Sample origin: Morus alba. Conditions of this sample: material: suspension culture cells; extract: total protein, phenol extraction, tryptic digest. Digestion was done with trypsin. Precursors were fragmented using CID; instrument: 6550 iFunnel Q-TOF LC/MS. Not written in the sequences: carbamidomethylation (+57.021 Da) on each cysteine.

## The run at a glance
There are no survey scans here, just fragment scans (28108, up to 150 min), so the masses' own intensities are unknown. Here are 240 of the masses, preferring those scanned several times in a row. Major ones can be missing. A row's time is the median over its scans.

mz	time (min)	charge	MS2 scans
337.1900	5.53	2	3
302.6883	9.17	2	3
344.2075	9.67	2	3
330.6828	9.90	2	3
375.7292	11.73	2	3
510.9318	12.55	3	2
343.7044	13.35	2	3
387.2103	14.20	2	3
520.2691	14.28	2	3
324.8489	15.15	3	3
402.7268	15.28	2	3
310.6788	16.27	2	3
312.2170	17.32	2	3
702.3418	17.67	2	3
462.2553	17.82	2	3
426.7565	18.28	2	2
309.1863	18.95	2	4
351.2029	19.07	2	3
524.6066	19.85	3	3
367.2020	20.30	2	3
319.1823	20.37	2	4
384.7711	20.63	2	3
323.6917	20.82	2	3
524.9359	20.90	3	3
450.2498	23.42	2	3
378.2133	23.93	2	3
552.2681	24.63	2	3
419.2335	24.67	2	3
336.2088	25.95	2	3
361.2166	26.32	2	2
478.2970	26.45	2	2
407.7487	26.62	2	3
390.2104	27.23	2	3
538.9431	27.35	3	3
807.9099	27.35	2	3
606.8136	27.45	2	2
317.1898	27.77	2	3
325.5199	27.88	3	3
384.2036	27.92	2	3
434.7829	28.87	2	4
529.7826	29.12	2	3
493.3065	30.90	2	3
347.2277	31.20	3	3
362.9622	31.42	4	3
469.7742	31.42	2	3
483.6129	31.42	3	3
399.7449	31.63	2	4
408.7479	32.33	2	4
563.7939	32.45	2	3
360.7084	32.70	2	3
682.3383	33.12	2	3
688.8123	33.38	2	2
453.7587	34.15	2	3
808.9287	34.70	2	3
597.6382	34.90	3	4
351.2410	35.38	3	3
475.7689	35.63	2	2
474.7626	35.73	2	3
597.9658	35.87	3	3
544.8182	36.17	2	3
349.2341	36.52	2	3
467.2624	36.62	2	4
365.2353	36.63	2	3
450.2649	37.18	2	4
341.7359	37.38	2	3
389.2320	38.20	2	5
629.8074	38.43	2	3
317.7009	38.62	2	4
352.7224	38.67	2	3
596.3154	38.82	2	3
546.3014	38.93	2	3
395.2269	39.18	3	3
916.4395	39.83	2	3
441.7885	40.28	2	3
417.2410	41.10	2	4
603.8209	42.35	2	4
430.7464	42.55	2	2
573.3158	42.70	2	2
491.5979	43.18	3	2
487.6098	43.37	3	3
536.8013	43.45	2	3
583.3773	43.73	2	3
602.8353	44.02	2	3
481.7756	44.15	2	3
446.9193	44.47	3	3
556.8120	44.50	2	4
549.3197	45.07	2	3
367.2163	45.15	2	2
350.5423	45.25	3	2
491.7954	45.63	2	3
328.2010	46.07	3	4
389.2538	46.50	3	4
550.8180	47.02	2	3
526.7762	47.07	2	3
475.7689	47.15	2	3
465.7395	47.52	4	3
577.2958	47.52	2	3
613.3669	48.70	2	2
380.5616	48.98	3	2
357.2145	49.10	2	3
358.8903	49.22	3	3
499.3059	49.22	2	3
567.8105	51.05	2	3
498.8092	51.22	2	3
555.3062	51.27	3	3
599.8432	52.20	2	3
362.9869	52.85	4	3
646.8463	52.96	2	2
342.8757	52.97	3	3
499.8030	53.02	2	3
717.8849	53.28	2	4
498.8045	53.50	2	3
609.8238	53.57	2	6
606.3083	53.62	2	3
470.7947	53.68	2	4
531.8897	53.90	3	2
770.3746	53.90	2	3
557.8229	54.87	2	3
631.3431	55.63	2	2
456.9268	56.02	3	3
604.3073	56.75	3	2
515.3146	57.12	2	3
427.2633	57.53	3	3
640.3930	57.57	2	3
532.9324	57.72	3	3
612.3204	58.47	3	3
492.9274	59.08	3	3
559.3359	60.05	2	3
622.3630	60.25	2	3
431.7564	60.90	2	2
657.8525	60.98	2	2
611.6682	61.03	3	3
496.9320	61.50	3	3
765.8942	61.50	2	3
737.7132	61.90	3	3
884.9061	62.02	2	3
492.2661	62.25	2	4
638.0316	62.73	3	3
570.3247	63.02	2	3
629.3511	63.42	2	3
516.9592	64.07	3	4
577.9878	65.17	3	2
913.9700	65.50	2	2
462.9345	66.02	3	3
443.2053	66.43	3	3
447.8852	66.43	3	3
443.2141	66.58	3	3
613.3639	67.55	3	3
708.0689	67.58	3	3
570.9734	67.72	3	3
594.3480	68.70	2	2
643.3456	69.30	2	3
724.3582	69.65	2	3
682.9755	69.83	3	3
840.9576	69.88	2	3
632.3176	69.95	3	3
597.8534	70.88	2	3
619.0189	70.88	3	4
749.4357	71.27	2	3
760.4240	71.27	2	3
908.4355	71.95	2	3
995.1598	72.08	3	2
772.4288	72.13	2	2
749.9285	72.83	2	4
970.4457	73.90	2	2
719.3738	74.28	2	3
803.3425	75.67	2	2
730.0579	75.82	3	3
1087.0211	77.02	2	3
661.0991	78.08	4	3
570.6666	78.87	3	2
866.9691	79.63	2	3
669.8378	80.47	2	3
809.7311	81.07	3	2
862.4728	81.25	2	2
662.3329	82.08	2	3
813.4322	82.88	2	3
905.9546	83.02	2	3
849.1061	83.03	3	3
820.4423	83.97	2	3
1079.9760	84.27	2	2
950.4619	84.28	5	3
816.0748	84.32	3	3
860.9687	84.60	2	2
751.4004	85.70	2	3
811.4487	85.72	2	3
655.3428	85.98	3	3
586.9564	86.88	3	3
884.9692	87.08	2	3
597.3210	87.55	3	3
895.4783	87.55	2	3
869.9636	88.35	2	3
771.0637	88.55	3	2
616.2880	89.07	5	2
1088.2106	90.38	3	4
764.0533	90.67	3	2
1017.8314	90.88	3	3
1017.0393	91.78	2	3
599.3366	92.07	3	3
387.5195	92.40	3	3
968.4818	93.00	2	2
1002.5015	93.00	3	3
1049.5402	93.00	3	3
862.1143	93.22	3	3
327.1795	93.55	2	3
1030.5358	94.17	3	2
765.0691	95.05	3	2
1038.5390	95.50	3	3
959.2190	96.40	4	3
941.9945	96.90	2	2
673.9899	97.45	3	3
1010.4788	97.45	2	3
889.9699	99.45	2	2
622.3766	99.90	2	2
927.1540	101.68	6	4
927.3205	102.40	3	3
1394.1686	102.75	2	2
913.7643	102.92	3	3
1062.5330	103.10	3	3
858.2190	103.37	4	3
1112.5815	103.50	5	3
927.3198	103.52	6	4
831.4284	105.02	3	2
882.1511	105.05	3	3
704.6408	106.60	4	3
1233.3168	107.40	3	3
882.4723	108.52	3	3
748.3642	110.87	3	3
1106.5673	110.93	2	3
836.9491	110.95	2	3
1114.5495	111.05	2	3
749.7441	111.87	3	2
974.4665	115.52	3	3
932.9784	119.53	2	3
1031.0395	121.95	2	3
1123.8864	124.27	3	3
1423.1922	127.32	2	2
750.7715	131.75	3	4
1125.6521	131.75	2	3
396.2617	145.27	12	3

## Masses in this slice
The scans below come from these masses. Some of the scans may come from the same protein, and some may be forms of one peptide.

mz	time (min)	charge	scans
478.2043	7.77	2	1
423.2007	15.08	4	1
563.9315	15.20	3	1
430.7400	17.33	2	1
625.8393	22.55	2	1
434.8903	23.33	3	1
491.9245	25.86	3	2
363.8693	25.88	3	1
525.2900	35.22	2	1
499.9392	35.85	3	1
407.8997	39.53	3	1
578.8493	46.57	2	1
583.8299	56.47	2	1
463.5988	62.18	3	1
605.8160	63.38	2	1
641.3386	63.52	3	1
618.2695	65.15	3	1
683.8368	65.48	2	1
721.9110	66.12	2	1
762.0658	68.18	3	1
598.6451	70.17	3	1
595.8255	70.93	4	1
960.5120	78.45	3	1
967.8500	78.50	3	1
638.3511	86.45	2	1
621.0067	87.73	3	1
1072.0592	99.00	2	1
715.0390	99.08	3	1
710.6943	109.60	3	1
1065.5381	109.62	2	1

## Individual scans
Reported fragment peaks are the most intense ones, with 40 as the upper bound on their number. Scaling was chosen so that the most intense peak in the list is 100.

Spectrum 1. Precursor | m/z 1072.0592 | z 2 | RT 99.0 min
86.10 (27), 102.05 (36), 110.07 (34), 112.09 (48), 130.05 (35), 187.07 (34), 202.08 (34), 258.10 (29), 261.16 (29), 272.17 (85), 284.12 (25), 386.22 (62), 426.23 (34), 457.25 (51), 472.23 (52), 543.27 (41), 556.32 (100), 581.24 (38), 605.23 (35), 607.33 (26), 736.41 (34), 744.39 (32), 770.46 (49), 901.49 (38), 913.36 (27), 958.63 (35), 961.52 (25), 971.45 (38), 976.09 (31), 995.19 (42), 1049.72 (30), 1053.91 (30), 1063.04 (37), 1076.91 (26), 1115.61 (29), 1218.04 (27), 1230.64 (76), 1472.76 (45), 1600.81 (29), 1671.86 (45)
Peak labels: y2 (272.17) | y3 (386.22) | y4 (457.25) | y5 (556.32) | y8 (901.49) | y10 (1115.61) | y11 (1230.64) | y13 (1472.76) | y14 (1600.81) | y15 (1671.86) | b3 (258.10) | b5 (472.23) | b6 (543.27) | parent-H2O++ (1063.04) | int. GE (187.07) | L/I immonium (86.10) | E immonium (102.05) | R-NH3 immonium (112.09)
Proposed sequence: AGELTAQELDTLMTIVANPR (confidence 0.99)
From: 40S ribosomal protein S18 (L484_004459, W9QUI9, Morus notabilis)

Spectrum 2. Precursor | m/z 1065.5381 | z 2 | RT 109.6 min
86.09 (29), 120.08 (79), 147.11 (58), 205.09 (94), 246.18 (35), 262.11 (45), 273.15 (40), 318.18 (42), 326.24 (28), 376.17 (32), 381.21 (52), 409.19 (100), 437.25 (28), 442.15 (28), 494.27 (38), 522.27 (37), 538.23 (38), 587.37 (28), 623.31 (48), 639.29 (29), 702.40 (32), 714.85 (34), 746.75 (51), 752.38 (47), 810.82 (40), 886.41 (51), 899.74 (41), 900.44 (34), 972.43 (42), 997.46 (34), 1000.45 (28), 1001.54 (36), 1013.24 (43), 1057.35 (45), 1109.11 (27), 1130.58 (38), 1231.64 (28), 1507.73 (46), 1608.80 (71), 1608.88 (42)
Peak labels: y1 (147.11) | y2 (246.18) | y5 (587.37) | y6 (702.40) | y9 (1001.54) | y10 (1130.58) | y11 (1231.64) | y13 (1507.73) | y14 (1608.80) | b2 (205.09) | b4 (409.19) | b5 (522.27) | b6 (623.31) | b7-H2O (752.38) | int. LLV (326.24) | F immonium (120.08)
Proposed sequence: GFGFITFETEQ[Deamidated]AVDDLLVK (confidence 0.95)
From: Nuclear polyadenylated RNA-binding protein 4 (L484_020568, W9SBD2, Morus notabilis)

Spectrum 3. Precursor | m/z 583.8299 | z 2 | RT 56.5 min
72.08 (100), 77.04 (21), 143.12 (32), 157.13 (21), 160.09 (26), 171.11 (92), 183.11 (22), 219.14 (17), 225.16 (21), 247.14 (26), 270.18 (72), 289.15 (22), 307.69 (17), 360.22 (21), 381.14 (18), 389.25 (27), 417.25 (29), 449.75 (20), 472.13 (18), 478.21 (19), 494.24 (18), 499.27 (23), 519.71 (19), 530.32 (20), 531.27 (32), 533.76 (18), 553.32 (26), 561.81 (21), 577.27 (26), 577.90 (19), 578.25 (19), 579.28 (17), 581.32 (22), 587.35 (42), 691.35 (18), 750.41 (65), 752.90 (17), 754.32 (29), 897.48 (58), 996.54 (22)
Peak labels: y6 (587.35) | y7 (750.41) | y8 (897.48) | y9 (996.54) | b2 (171.11) | b3 (270.18) | b4 (417.25) | a2 (143.12) | V immonium (72.08)
Proposed sequence: VAVFYGGVNIK (confidence 0.90)
From: RNA helicase (L484_011633, W9RQF9, Morus notabilis)

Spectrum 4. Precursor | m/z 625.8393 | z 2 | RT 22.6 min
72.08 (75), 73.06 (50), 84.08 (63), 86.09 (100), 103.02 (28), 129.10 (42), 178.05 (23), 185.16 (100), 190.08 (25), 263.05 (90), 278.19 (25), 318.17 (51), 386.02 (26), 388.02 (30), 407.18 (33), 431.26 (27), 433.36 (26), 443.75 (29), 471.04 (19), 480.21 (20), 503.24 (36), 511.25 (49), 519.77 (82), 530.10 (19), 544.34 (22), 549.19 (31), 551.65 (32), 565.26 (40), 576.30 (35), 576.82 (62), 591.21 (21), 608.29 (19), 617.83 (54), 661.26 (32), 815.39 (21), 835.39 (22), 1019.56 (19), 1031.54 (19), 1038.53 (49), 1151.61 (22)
Peak labels: y3 (318.17) | y4 (431.26) | y5 (544.34) | y9 (1038.53) | y9++ (519.77) | y10 (1151.61) | y10++ (576.30) | y9-NH3++ (511.25) | a2 (185.16) | V immonium (72.08) | K-NH3 immonium (84.08) | L/I immonium (86.09)
Proposed sequence: VIQDNHIINGK (confidence 0.90)
From: Nuclear polyadenylated RNA-binding protein 4 (L484_020568, W9SBD2, Morus notabilis)

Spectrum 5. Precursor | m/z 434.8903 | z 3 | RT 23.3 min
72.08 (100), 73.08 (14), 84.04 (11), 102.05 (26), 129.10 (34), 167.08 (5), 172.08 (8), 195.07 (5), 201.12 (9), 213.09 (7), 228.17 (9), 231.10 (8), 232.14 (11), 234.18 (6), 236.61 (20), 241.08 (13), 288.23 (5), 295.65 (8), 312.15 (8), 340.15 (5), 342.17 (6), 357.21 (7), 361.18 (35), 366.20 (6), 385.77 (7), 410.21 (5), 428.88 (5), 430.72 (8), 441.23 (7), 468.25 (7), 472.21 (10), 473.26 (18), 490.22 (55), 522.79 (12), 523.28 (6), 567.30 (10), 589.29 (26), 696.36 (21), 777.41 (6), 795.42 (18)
Peak labels: y2 (232.14) | y3 (361.18) | y4 (490.22) | y5 (589.29) | y8++ (473.26) | y9++ (522.79) | y4-H2O (472.21) | y4-H2O++ (236.61) | b2-H2O (241.08) | b3-H2O (340.15) | b4-H2O (468.25) | b5-H2O (567.30) | b6-H2O (696.36) | b7-H2O (795.42) | a1 (102.05) | a2 (231.10) | parent-H2O+++ (428.88) | int. VK (228.17) | V immonium (72.08) | E-H2O immonium (84.04) | V immonium isotope (73.08)
Proposed sequence: EEVKVEVEEGR (confidence 0.99)
From: Uncharacterized protein (L484_000338, W9T1P1, Morus notabilis)

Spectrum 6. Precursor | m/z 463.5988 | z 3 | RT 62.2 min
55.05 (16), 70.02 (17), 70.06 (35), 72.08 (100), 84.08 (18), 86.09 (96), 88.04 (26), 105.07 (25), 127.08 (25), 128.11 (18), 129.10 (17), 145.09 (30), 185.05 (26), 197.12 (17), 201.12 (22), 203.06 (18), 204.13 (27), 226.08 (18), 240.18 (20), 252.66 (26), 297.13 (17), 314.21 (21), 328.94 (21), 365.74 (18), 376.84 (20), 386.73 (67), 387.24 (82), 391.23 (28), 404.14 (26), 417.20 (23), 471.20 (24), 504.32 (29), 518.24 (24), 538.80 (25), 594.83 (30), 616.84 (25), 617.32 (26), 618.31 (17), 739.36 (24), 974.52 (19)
Peak labels: y3 (391.23) | y4 (504.32) | y4++ (252.66) | y6++ (386.73) | y8 (974.52) | y10++ (594.83) | b2 (201.12) | b3 (314.21) | b6 (617.32) | int. LTSD (417.20) | P immonium (70.06) | V immonium (72.08) | K-NH3 immonium (84.08) | L/I immonium (86.09) | D immonium (88.04)
Proposed sequence: VTLTSDPK[Carbamyl]LPFK (confidence 0.90)
From: Ubiquitin-fold modifier 1 (L484_020152, W9R9V6, Morus notabilis)

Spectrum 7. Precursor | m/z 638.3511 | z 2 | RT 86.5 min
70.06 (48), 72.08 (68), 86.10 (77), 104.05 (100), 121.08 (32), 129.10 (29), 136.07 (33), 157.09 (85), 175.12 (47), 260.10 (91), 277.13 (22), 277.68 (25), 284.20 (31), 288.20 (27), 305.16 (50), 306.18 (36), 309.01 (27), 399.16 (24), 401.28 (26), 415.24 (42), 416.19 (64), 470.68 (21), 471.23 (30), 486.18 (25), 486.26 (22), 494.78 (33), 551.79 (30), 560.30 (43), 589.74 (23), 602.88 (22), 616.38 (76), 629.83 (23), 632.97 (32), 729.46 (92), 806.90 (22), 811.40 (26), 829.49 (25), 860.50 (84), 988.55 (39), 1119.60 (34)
Peak labels: y1 (175.12) | y2 (288.20) | y3 (401.28) | y5 (616.38) | y6 (729.46) | y7 (860.50) | y8 (988.55) | y8++ (494.78) | y9 (1119.60) | y9++ (560.30) | b2 (157.09) | b4 (416.19) | y8-NH3++ (486.26) | y9-NH3++ (551.79) | b4-NH3 (399.16) | a2 (129.10) | parent-NH3++ (629.83) | int. MQ (260.10) | V immonium (72.08) | L/I immonium (86.10) | M immonium (104.05)
Proposed sequence: GVMQMLNTIIR (confidence 0.99)
From: Glutamate--glyoxylate aminotransferase 2 (L484_027698, W9RCI8, Morus notabilis)

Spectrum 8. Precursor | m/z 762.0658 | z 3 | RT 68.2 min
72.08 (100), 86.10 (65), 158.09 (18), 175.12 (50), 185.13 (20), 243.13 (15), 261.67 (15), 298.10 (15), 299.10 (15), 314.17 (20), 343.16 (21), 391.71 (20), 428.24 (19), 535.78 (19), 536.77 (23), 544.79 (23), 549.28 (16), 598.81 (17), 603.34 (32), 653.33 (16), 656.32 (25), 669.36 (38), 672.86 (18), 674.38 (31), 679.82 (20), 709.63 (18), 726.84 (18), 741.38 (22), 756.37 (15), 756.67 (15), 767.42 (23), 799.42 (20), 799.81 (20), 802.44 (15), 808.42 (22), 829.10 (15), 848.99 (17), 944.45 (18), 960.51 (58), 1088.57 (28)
Peak labels: y1 (175.12) | y5 (603.34) | y6 (674.38) | y7 (802.44) | y9 (960.51) | y10 (1088.57) | y10++ (544.79) | y15++ (808.42) | b2 (185.13) | b3 (314.17) | b7 (669.36) | y1-NH3 (158.09) | y10-H2O++ (535.78) | y15-H2O++ (799.42) | int. LE (243.13) | int. AEAA (343.16) | V immonium (72.08) | L/I immonium (86.10)
Proposed sequence: IAEAANVLEEGVQGTQASEIVR (confidence 0.90)
From: Formation of crista junctions protein 1 (L484_020130, W9RBA3, Morus notabilis)

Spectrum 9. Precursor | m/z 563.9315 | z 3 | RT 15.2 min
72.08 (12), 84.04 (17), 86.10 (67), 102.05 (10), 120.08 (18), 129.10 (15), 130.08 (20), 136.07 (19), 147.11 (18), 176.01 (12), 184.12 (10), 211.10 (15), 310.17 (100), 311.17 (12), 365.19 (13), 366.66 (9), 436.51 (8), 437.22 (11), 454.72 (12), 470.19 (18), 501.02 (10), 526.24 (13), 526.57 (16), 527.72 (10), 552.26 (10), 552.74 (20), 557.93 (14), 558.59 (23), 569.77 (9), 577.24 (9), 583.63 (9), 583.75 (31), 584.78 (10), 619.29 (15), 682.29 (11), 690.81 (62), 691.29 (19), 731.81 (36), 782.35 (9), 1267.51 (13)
Peak labels: y1 (147.11) | y2 (310.17) | y6 (782.35) | y11++ (731.81) | b3 (365.19) | b7++ (454.72) | b9++ (583.75) | b11++ (690.81) | y1-H2O (129.10) | y1-NH3 (130.08) | b2-NH3 (211.10) | b11-NH3++ (682.29) | parent-H2O+++ (557.93) | V immonium (72.08) | L/I immonium (86.10) | Y immonium (136.07)
Proposed sequence: LNHREEEEEVDYK (confidence 0.99)
From: Nuclear polyadenylated RNA-binding protein 4 (L484_020568, W9SBD2, Morus notabilis)

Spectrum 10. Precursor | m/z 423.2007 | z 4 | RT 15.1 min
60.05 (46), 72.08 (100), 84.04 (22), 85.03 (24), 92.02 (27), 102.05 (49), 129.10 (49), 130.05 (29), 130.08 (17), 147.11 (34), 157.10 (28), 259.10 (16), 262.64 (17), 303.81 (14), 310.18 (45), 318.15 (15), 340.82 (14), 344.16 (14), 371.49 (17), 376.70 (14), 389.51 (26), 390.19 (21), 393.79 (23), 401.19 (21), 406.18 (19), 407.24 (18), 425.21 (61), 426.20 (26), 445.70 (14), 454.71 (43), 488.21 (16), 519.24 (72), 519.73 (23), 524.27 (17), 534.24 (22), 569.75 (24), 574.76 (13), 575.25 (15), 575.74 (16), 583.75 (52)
Same neutral mass as scan 9, in a different charge state and at about the same time. Shared peaks include scan 9's b7++, b9++, y1 and y2.
Peak labels: y1 (147.11) | y2 (310.18) | y3 (425.21) | y4 (524.27) | y4++ (262.64) | b6++ (390.19) | b7++ (454.71) | b8++ (519.24) | b9++ (583.75) | b9+++ (389.51) | y1-H2O (129.10) | b7-H2O++ (445.70) | b9-H2O++ (574.76) | b9-NH3++ (575.25) | V immonium (72.08) | E-H2O immonium (84.04) | E immonium (102.05)
Proposed sequence: LNHREEEEEVDYK (confidence 0.99)
From: Nuclear polyadenylated RNA-binding protein 4 (L484_020568, W9SBD2, Morus notabilis)

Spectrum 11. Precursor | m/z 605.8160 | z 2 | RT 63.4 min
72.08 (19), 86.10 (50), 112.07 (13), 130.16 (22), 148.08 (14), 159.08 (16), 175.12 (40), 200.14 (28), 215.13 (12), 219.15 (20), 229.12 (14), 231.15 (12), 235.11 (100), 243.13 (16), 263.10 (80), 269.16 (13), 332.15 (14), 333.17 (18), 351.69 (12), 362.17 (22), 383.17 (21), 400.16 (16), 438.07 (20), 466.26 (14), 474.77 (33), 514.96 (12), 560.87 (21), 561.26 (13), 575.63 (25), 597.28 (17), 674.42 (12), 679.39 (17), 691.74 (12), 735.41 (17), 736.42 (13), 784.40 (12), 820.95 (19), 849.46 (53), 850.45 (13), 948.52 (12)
Peak labels: y1 (175.12) | y6 (735.41) | y7 (849.46) | y8 (948.52) | y8++ (474.77) | b2 (263.10) | b3 (362.17) | y8-NH3++ (466.26) | a2 (235.11) | V immonium (72.08) | L/I immonium (86.10)
Proposed sequence: DFVNGYNLLR (confidence 0.90)
From: UBA domain-containing protein (L484_011477, W9RG95, Morus notabilis)

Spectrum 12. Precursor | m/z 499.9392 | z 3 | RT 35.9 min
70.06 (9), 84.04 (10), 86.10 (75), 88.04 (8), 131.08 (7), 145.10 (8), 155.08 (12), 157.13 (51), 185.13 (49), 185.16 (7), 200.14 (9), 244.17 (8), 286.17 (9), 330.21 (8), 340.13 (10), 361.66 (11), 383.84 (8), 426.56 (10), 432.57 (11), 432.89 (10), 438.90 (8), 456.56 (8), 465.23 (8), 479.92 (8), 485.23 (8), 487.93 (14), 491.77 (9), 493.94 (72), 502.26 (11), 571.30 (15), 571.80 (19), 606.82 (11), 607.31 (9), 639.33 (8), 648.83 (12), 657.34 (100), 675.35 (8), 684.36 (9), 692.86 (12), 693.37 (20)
Peak labels: y10++ (571.30) | y11++ (606.82) | y12++ (657.34) | y13++ (692.86) | b2 (185.13) | b3 (286.17) | y12-NH3++ (648.83) | y13-NH3++ (684.36) | a2 (157.13) | parent-H2O+++ (493.94) | L/I immonium (86.10) | y10++ isotope (571.80) | y13++ isotope (693.37)
Proposed sequence: LATASSDHTINVIR (confidence 0.90)
From: Protein SEC13-like protein (L484_026263, W9R6B1, Morus notabilis)

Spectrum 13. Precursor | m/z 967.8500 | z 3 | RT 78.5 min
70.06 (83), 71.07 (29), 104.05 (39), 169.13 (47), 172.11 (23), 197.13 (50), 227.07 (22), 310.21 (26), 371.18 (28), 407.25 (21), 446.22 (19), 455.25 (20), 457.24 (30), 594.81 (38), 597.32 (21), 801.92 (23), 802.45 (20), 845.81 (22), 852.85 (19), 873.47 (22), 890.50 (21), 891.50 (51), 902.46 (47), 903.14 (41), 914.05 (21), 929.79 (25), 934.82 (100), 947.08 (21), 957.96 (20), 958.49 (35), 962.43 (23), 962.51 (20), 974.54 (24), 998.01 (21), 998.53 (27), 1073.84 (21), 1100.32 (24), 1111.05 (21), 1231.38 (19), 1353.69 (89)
Peak labels: no assignments
Proposed sequence: no confident match

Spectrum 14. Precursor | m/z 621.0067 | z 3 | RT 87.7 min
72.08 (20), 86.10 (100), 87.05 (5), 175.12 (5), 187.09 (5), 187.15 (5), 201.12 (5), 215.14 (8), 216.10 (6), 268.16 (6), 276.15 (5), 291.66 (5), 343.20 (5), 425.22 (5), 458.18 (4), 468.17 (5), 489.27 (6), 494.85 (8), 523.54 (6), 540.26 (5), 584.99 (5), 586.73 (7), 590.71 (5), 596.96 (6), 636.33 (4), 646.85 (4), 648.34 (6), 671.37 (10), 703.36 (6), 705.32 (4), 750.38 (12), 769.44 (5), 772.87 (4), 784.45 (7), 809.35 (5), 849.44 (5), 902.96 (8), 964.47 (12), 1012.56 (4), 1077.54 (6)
Peak labels: y2 (276.15) | y4 (489.27) | y5 (636.33) | y6 (750.38) | y7 (849.44) | y7++ (425.22) | y8 (964.47) | y9 (1077.54) | y12++ (703.36) | b2 (215.14) | b4 (343.20) | b7 (671.37) | b8 (784.45) | b10 (1012.56) | b3-H2O (268.16) | a2 (187.15) | V immonium (72.08) | L/I immonium (86.10)
Proposed sequence: ITAGITNLLDVNFNVEK (confidence 0.99)
From: Acylpyruvase FAHD1 (L484_007204, W9SF71, Morus notabilis)

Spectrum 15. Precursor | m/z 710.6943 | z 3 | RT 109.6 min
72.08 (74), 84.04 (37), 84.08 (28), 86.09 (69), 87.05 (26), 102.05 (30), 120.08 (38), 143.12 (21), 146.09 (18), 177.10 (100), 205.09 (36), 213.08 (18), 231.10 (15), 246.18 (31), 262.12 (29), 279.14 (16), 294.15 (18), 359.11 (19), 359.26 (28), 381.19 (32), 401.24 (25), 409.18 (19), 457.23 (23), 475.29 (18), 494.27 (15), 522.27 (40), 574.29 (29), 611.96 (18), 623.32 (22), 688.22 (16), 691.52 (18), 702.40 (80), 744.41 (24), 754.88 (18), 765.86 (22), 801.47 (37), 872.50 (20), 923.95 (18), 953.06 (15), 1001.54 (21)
The same neutral mass as scan 2, in a different charge state and at about the same time. Shared peaks include scan 2's b2, b4, b5, b6, y2, y6 and y9.
Peak labels: y2 (246.18) | y3 (359.26) | y6 (702.40) | y7 (801.47) | y7++ (401.24) | y8 (872.50) | y9 (1001.54) | b2 (205.09) | b4 (409.18) | b5 (522.27) | b6 (623.32) | a2 (177.10) | a5 (494.27) | int. DDLL (457.23) | V immonium (72.08) | E-H2O immonium (84.04) | K-NH3 immonium (84.08) | L/I immonium (86.09) | E immonium (102.05) | F immonium (120.08)
Proposed sequence: GFGFITFETEQ[Deamidated]AVDDLLVK (confidence 0.95)
From: Nuclear polyadenylated RNA-binding protein 4 (L484_020568, W9SBD2, Morus notabilis)

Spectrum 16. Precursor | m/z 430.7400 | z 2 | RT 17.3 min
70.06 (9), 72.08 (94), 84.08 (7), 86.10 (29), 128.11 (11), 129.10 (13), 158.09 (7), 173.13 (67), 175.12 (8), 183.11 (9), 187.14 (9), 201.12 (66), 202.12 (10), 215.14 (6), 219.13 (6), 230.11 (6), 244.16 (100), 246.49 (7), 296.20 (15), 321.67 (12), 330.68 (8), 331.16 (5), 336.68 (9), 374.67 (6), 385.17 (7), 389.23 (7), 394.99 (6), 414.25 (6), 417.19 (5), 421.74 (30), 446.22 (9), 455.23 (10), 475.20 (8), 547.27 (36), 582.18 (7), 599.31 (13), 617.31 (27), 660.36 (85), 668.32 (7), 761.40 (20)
Peak labels: y2 (244.16) | y4 (446.22) | y5 (547.27) | y6 (660.36) | y7 (761.40) | b2 (201.12) | b6 (617.31) | y1-H2O (129.10) | y6-H2O++ (321.67) | b2-H2O (183.11) | b3-H2O (296.20) | b6-H2O (599.31) | a2 (173.13) | parent-H2O++ (421.74) | int. TL-CO (187.14) | int. TL (215.14) | P immonium (70.06) | V immonium (72.08) | L/I immonium (86.10)
Proposed sequence: VTLTSDPK (confidence 0.99)
From: Ubiquitin-fold modifier 1 (L484_020152, W9R9V6, Morus notabilis)

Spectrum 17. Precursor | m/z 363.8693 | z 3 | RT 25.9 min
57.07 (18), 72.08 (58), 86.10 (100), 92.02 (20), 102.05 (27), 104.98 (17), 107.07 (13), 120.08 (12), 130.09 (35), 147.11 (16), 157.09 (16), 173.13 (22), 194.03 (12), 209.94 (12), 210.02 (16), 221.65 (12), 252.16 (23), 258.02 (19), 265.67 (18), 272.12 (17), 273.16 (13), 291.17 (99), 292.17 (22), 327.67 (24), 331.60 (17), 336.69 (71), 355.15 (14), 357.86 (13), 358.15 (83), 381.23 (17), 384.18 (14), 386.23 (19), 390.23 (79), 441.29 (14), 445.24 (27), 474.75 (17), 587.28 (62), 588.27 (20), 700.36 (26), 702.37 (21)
Peak labels: y1 (147.11) | y3 (291.17) | y4 (390.23) | y5++ (252.16) | y8++ (445.24) | b5 (587.28) | b6 (700.36) | y1-NH3 (130.09) | a2 (173.13) | V immonium (72.08) | L/I immonium (86.10)
Proposed sequence: SLRDDIVSGK (confidence 0.99)
From: Peptidyl-prolyl cis-trans isomerase Pin1 (L484_026702, W9SN23, Morus notabilis)

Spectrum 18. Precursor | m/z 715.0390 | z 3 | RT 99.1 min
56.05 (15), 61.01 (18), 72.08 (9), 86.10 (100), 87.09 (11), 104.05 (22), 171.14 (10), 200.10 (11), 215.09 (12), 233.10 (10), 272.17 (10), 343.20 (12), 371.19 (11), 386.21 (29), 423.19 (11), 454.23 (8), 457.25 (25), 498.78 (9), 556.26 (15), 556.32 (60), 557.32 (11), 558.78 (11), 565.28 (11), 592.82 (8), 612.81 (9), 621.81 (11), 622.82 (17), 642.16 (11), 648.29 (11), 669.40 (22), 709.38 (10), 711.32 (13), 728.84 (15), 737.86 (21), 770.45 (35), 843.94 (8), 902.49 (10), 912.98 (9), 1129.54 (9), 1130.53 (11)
The same neutral mass as scan 1, at another charge and at about the same time. Recurring here: scan 1's y2, y3, y4 and y5.
Peak labels: y2 (272.17) | y3 (386.21) | y4 (457.25) | y5 (556.32) | y6 (669.40) | y7 (770.45) | b4 (371.19) | b11 (1129.54) | y9-H2O++ (498.78) | b5-H2O (454.23) | int. AQ (200.10) | int. MT (233.10) | V immonium (72.08) | L/I immonium (86.10) | M immonium (104.05) | b11 isotope (1130.53)
Proposed sequence: AGELTAQELDTLMTIVANPR (confidence 0.90)
From: 40S ribosomal protein S18 (L484_004459, W9QUI9, Morus notabilis)

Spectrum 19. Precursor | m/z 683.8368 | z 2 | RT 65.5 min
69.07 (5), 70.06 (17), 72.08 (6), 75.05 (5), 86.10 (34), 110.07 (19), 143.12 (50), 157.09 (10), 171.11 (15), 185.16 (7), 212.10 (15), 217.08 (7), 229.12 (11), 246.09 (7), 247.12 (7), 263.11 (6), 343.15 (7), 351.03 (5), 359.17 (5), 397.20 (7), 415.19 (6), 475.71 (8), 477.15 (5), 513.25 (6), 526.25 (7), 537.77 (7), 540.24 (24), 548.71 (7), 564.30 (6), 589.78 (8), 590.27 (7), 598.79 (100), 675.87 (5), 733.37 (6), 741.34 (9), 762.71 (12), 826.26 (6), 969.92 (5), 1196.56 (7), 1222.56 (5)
Peak labels: no assignments
Proposed sequence: unknown

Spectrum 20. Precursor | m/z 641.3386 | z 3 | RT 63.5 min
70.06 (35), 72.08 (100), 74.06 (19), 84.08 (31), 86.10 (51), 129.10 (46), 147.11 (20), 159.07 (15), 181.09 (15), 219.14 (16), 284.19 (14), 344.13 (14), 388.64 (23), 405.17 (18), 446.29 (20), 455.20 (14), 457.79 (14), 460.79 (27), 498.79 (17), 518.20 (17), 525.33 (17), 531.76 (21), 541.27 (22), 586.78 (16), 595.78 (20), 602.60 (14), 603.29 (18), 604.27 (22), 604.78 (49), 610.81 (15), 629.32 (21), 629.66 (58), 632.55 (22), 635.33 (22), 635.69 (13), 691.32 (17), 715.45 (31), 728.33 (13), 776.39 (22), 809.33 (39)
Peak labels: y6 (809.33) | y6++ (405.17) | y10++ (604.27) | b7 (715.45) | y10-NH3++ (595.78) | b10-H2O++ (498.79) | parent-H2O+++ (635.33) | P immonium (70.06) | V immonium (72.08) | T immonium (74.06) | L/I immonium (86.10)
Proposed sequence: KIFVGGIPTTVNEDEFR (confidence 0.60) or something else (confidence 0.40)
From: Nuclear polyadenylated RNA-binding protein 4 (L484_020568, W9SBD2, Morus notabilis), if the peptide is right

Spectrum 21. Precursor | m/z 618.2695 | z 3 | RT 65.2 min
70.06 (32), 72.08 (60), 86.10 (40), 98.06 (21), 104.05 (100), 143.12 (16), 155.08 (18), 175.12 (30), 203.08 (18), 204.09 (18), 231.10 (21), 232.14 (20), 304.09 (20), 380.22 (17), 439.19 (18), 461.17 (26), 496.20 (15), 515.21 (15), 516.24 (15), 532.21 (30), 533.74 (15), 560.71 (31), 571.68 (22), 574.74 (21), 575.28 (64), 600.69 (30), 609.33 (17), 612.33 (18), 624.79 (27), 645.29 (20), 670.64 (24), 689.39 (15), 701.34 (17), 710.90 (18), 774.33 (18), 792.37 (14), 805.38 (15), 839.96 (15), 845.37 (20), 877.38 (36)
Peak labels: y1 (175.12) | y2 (232.14) | y5 (575.28) | y8 (877.38) | y8++ (439.19) | b2 (203.08) | b4 (461.17) | b5 (532.21) | b6 (645.29) | b7 (774.33) | b8 (845.37) | y9-NH3++ (496.20) | L/I immonium (86.10) | M immonium (104.05)
Proposed sequence: AMEEAIEAMNGMDLDGR (confidence 0.99)
From: Glycine-rich RNA-binding protein (L484_020646, W9SH74, Morus notabilis)

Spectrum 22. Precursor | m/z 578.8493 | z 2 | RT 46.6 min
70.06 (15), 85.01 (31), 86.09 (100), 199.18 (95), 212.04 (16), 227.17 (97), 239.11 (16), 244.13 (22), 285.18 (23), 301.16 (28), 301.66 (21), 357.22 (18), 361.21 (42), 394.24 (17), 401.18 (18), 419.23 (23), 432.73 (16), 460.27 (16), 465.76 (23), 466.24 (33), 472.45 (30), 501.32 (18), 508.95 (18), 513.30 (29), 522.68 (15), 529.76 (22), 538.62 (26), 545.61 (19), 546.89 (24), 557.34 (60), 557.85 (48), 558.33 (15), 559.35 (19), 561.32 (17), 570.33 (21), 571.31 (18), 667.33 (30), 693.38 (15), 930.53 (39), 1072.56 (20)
Peak labels: y3 (361.21) | y4 (460.27) | y5 (559.35) | y8 (930.53) | y8++ (465.76) | b2 (227.17) | y2-H2O (244.13) | y6-NH3++ (357.22) | y9-H2O++ (513.30) | a2 (199.18) | parent-NH3++ (570.33) | L/I immonium (86.09)
Proposed sequence: LLEAK[Carbamyl]VVVDK (confidence 0.30) or something else (confidence 0.70)
From: Glycine-rich RNA-binding protein (L484_020646, W9SH74, Morus notabilis), if the peptide is right

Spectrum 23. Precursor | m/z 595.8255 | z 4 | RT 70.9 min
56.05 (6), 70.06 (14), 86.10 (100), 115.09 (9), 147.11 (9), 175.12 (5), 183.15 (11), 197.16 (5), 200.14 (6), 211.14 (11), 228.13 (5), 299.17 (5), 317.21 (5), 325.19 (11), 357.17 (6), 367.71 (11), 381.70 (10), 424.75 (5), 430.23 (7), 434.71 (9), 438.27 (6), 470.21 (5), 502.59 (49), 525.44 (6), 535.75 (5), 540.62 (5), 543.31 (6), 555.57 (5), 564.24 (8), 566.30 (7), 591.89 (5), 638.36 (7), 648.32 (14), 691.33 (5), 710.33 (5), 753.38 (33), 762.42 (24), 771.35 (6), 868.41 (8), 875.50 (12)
Peak labels: y1 (147.11) | y3 (317.21) | y8 (868.41) | y8++ (434.71) | y12++ (648.32) | y14++ (753.38) | y14+++ (502.59) | b5 (566.30) | b7 (762.42) | b8 (875.50) | int. LN-CO (200.14) | int. LN (228.13) | int. PLN (325.19) | int. LPLN (438.27) | P immonium (70.06) | L/I immonium (86.10)
Proposed sequence: LSLHDPVLPLNIEAPSHDDAVK (confidence 0.90)
From: phosphoglucomutase (alpha-D-glucose-1,6-bisphosphate-dependent) (L484_001565, W9SPR1, Morus notabilis)

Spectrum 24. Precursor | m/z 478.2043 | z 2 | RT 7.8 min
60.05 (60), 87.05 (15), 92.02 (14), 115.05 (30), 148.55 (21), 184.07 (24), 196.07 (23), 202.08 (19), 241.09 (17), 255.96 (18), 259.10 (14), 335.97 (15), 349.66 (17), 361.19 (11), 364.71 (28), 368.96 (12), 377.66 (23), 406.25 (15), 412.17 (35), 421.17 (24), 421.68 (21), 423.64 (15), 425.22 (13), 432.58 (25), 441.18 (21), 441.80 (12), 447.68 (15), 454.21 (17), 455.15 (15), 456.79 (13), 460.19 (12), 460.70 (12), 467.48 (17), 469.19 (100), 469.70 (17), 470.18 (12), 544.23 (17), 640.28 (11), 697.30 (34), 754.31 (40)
Peak labels: y3 (454.21) | y5 (640.28) | y6 (697.30) | y7 (754.31) | y7++ (377.66) | y8++ (421.17) | b2 (115.05) | b3 (202.08) | b4 (259.10) | y8-H2O++ (412.17) | y9-NH3++ (441.18) | b3-H2O (184.07) | b4-H2O (241.09) | a2 (87.05) | parent-H2O++ (469.19) | S immonium (60.05)
Proposed sequence: GGSGGGECFK (confidence 0.90)
From: Glycine-rich RNA-binding protein (L484_020646, W9SH74, Morus notabilis)

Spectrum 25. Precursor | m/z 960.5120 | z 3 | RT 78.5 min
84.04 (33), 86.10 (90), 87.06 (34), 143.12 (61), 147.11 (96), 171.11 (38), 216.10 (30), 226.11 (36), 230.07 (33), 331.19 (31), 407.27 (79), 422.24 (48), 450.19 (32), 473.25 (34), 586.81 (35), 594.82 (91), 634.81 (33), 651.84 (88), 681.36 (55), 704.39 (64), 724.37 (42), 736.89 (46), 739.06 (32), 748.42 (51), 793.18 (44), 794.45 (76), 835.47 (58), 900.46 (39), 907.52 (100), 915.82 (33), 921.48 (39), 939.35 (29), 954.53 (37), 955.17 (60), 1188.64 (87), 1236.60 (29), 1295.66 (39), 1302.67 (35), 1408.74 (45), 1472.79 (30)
Peak labels: y1 (147.11) | y3 (407.27) | y7 (748.42) | y8 (835.47) | y11 (1188.64) | y11++ (594.82) | y12 (1302.67) | y12++ (651.84) | y14 (1472.79) | y14++ (736.89) | b4 (422.24) | b7 (681.36) | b8 (794.45) | b9 (907.52) | parent-H2O+++ (954.53) | int. GI (171.11) | int. TN (216.10) | Q-NH3 immonium (84.04) | L/I immonium (86.10)
Proposed sequence: VPPQTSAIITNDGIGINPQQSAGNVFLK (confidence 0.90)
From: Ubiquitin-fold modifier 1 (L484_020152, W9R9V6, Morus notabilis)

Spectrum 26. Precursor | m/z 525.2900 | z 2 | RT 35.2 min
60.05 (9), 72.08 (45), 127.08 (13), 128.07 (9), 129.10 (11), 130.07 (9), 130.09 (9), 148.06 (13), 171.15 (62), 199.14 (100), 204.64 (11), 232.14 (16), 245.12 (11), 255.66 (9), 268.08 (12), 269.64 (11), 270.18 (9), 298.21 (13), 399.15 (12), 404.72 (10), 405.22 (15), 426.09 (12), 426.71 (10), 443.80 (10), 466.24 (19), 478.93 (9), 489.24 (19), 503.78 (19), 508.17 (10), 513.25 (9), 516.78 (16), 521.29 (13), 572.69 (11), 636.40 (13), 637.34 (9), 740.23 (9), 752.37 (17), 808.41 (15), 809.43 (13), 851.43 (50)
Peak labels: y2 (232.14) | y4 (466.24) | y5 (637.34) | y6 (752.37) | y7 (851.43) | b2 (199.14) | b3 (298.21) | a2 (171.15) | parent-NH3++ (516.78) | V immonium (72.08)
Proposed sequence: VVVDK[Carbamyl]FSGR (confidence 0.90)
From: Glycine-rich RNA-binding protein (L484_020646, W9SH74, Morus notabilis)

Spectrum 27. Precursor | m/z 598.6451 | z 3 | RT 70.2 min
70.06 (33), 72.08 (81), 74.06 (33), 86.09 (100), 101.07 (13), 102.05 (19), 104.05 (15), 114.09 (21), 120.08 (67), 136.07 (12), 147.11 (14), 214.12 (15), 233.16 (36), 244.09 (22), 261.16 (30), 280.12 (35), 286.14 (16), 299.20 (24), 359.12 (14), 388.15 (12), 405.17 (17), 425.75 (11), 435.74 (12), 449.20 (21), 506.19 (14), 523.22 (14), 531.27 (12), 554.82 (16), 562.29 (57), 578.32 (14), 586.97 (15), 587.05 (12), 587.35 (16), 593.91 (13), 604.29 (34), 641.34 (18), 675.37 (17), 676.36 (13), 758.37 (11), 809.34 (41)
Peak labels: y6 (809.34) | y6++ (405.17) | y10++ (604.29) | b2 (261.16) | b6 (587.35) | y14-H2O++ (758.37) | a2 (233.16) | int. VN (214.12) | int. NE (244.09) | int. NED (359.12) | P immonium (70.06) | V immonium (72.08) | L/I immonium (86.09) | F immonium (120.08)
Proposed sequence: IFVGGIPTTVNEDEFR (confidence 0.60) or something else (confidence 0.40)
From: Nuclear polyadenylated RNA-binding protein 4 (L484_020568, W9SBD2, Morus notabilis), if the peptide is right
Likely interfering peptide: LGDYLIDQNF/2 at m/z 599.30, with b3 (286.14) | b4 (449.20) | y4 (523.22) | b5 (562.29) | b6 (675.37)

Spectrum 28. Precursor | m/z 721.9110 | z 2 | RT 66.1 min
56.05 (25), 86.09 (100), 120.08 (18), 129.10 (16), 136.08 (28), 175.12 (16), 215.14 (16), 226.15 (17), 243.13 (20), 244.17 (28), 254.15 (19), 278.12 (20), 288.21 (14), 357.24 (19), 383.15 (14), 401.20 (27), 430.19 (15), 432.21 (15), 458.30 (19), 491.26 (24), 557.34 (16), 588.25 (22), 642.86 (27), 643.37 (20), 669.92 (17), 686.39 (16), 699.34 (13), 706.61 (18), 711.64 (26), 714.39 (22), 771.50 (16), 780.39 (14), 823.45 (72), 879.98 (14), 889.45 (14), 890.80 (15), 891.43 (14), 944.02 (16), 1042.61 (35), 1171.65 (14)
Peak labels: y2 (244.17) | y3 (357.24) | y4 (458.30) | y7 (771.50) | y10 (1042.61) | y11 (1171.65) | y13++ (686.39) | b4 (401.20) | y1-H2O (129.10) | b3-H2O (254.15) | L/I immonium (86.09)
Proposed sequence: ASLEN[Deamidated]GVLTVTIPK (confidence 0.95)
From: Uncharacterized protein (L484_000338, W9T1P1, Morus notabilis)

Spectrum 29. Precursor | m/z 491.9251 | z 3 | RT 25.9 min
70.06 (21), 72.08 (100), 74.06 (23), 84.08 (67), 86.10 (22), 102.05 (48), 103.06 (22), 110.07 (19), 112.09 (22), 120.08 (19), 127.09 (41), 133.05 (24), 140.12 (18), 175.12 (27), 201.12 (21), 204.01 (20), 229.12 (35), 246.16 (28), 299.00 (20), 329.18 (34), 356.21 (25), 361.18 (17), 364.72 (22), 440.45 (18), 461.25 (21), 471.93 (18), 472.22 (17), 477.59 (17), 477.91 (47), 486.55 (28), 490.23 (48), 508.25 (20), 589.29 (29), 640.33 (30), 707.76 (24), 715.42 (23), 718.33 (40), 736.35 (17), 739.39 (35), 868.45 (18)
Peak labels: y1 (175.12) | y3 (361.18) | y4 (490.23) | y5 (589.29) | y6 (718.33) | b5++ (329.18) | y4-H2O (472.22) | b5-NH3 (640.33) | b6-NH3 (739.39) | b7-NH3 (868.45) | V immonium (72.08) | E immonium (102.05)
Proposed sequence: K[Carbamyl]EEVKVEVEEGR (confidence 0.45) or KEEVK[Carbamyl]VEVEEGR (confidence 0.35) or [Carbamyl]-KEEVKVEVEEGR (confidence 0.10)
The doubt is over which residue is modified.
From: Uncharacterized protein (L484_000338, W9T1P1, Morus notabilis)

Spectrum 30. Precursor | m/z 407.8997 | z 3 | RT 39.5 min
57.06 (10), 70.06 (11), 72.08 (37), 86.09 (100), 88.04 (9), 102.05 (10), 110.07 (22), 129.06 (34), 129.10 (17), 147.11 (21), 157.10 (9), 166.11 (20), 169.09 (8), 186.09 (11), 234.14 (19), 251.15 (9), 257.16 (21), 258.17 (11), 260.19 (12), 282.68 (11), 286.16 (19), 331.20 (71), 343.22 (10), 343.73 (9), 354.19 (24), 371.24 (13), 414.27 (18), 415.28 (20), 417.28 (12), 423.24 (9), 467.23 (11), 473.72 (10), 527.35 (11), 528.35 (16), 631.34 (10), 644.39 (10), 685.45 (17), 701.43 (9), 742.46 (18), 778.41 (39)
Peak labels: y1 (147.11) | y2 (234.14) | y3 (331.20) | y3++ (166.11) | y5++ (258.17) | b6++ (354.19) | b7 (778.41) | y1-H2O (129.10) | y3-H2O++ (157.10) | int. LH (251.15) | P immonium (70.06) | V immonium (72.08) | L/I immonium (86.09) | D immonium (88.04) | E immonium (102.05) | H immonium (110.07)
Proposed sequence: VLHELDALPSK (confidence 0.99)
From: Glutamate decarboxylase (L484_007798, W9REF8, Morus notabilis)

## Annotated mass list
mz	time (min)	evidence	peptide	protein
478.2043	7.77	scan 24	GGSGGGECFK	Glycine-rich RNA-binding protein (W9SH74)
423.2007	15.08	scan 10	LNHREEEEEVDYK	Nuclear polyadenylated RNA-binding protein 4 (W9SBD2)
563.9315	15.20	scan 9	LNHREEEEEVDYK	Nuclear polyadenylated RNA-binding protein 4 (W9SBD2)
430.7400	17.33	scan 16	VTLTSDPK	Ubiquitin-fold modifier 1 (W9R9V6)
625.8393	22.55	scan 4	VIQDNHIINGK	Nuclear polyadenylated RNA-binding protein 4 (W9SBD2)
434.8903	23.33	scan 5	EEVKVEVEEGR	Uncharacterized protein (W9T1P1)
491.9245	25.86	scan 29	K[Carbamyl]EEVKVEVEEGR (site uncertain)	Uncharacterized protein (W9T1P1)
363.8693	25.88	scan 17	SLRDDIVSGK	Peptidyl-prolyl cis-trans isomerase Pin1 (W9SN23)
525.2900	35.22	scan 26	VVVDK[Carbamyl]FSGR	Glycine-rich RNA-binding protein (W9SH74)
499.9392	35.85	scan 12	LATASSDHTINVIR	Protein SEC13-like protein (W9R6B1)
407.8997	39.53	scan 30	VLHELDALPSK	Glutamate decarboxylase (W9REF8)
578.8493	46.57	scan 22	LLEAK[Carbamyl]VVVDK (only a guess)	Glycine-rich RNA-binding protein (W9SH74), if the peptide is right
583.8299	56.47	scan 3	VAVFYGGVNIK	RNA helicase (W9RQF9)
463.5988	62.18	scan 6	VTLTSDPK[Carbamyl]LPFK	Ubiquitin-fold modifier 1 (W9R9V6)
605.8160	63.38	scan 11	DFVNGYNLLR	UBA domain-containing protein (W9RG95)
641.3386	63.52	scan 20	KIFVGGIPTTVNEDEFR (uncertain)	Nuclear polyadenylated RNA-binding protein 4 (W9SBD2), if the peptide is right
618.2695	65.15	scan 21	AMEEAIEAMNGMDLDGR	Glycine-rich RNA-binding protein (W9SH74)
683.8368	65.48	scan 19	no label	-
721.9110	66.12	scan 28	ASLEN[Deamidated]GVLTVTIPK	Uncharacterized protein (W9T1P1)
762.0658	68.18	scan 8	IAEAANVLEEGVQGTQASEIVR	Formation of crista junctions protein 1 (W9RBA3)
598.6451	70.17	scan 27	IFVGGIPTTVNEDEFR (uncertain)	Nuclear polyadenylated RNA-binding protein 4 (W9SBD2), if the peptide is right
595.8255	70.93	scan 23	LSLHDPVLPLNIEAPSHDDAVK	phosphoglucomutase (alpha-D-glucose-1,6-bisphosphate-dependent) (W9SPR1)
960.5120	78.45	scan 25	VPPQTSAIITNDGIGINPQQSAGNVFLK	Ubiquitin-fold modifier 1 (W9R9V6)
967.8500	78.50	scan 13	no label	-
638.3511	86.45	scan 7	GVMQMLNTIIR	Glutamate--glyoxylate aminotransferase 2 (W9RCI8)
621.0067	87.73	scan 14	ITAGITNLLDVNFNVEK	Acylpyruvase FAHD1 (W9SF71)
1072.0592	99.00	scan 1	AGELTAQELDTLMTIVANPR	40S ribosomal protein S18 (W9QUI9)
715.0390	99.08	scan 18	AGELTAQELDTLMTIVANPR	40S ribosomal protein S18 (W9QUI9)
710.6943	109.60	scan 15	GFGFITFETEQ[Deamidated]AVDDLLVK	Nuclear polyadenylated RNA-binding protein 4 (W9SBD2)
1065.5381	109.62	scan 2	GFGFITFETEQ[Deamidated]AVDDLLVK	Nuclear polyadenylated RNA-binding protein 4 (W9SBD2)

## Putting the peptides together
- Scans 2, 4, 9, 10 and 15: 3 peptides of Nuclear polyadenylated RNA-binding protein 4 (L484_020568, W9SBD2, Morus notabilis). These scans cover residues 21-33, 131-141 and 204-222 of its 422 residues. Scans 20 and 27 may belong here too.
- Scans 5, 28 and 29: 3 peptides of Uncharacterized protein (L484_000338, W9T1P1, Morus notabilis). These scans cover residues 73-84 and 130-143 of its 161 residues.
- Scans 6, 16 and 25: 3 peptides of Ubiquitin-fold modifier 1 (L484_020152, W9R9V6, Morus notabilis). These scans cover residues 12-23 and 46-73 of its 99 residues.
- Scans 21, 24 and 26: 3 peptides of Glycine-rich RNA-binding protein (L484_020646, W9SH74, Morus notabilis). These scans cover residues 38-46, 60-76 and 112-121 of its 245 residues. Scan 22 may belong here too.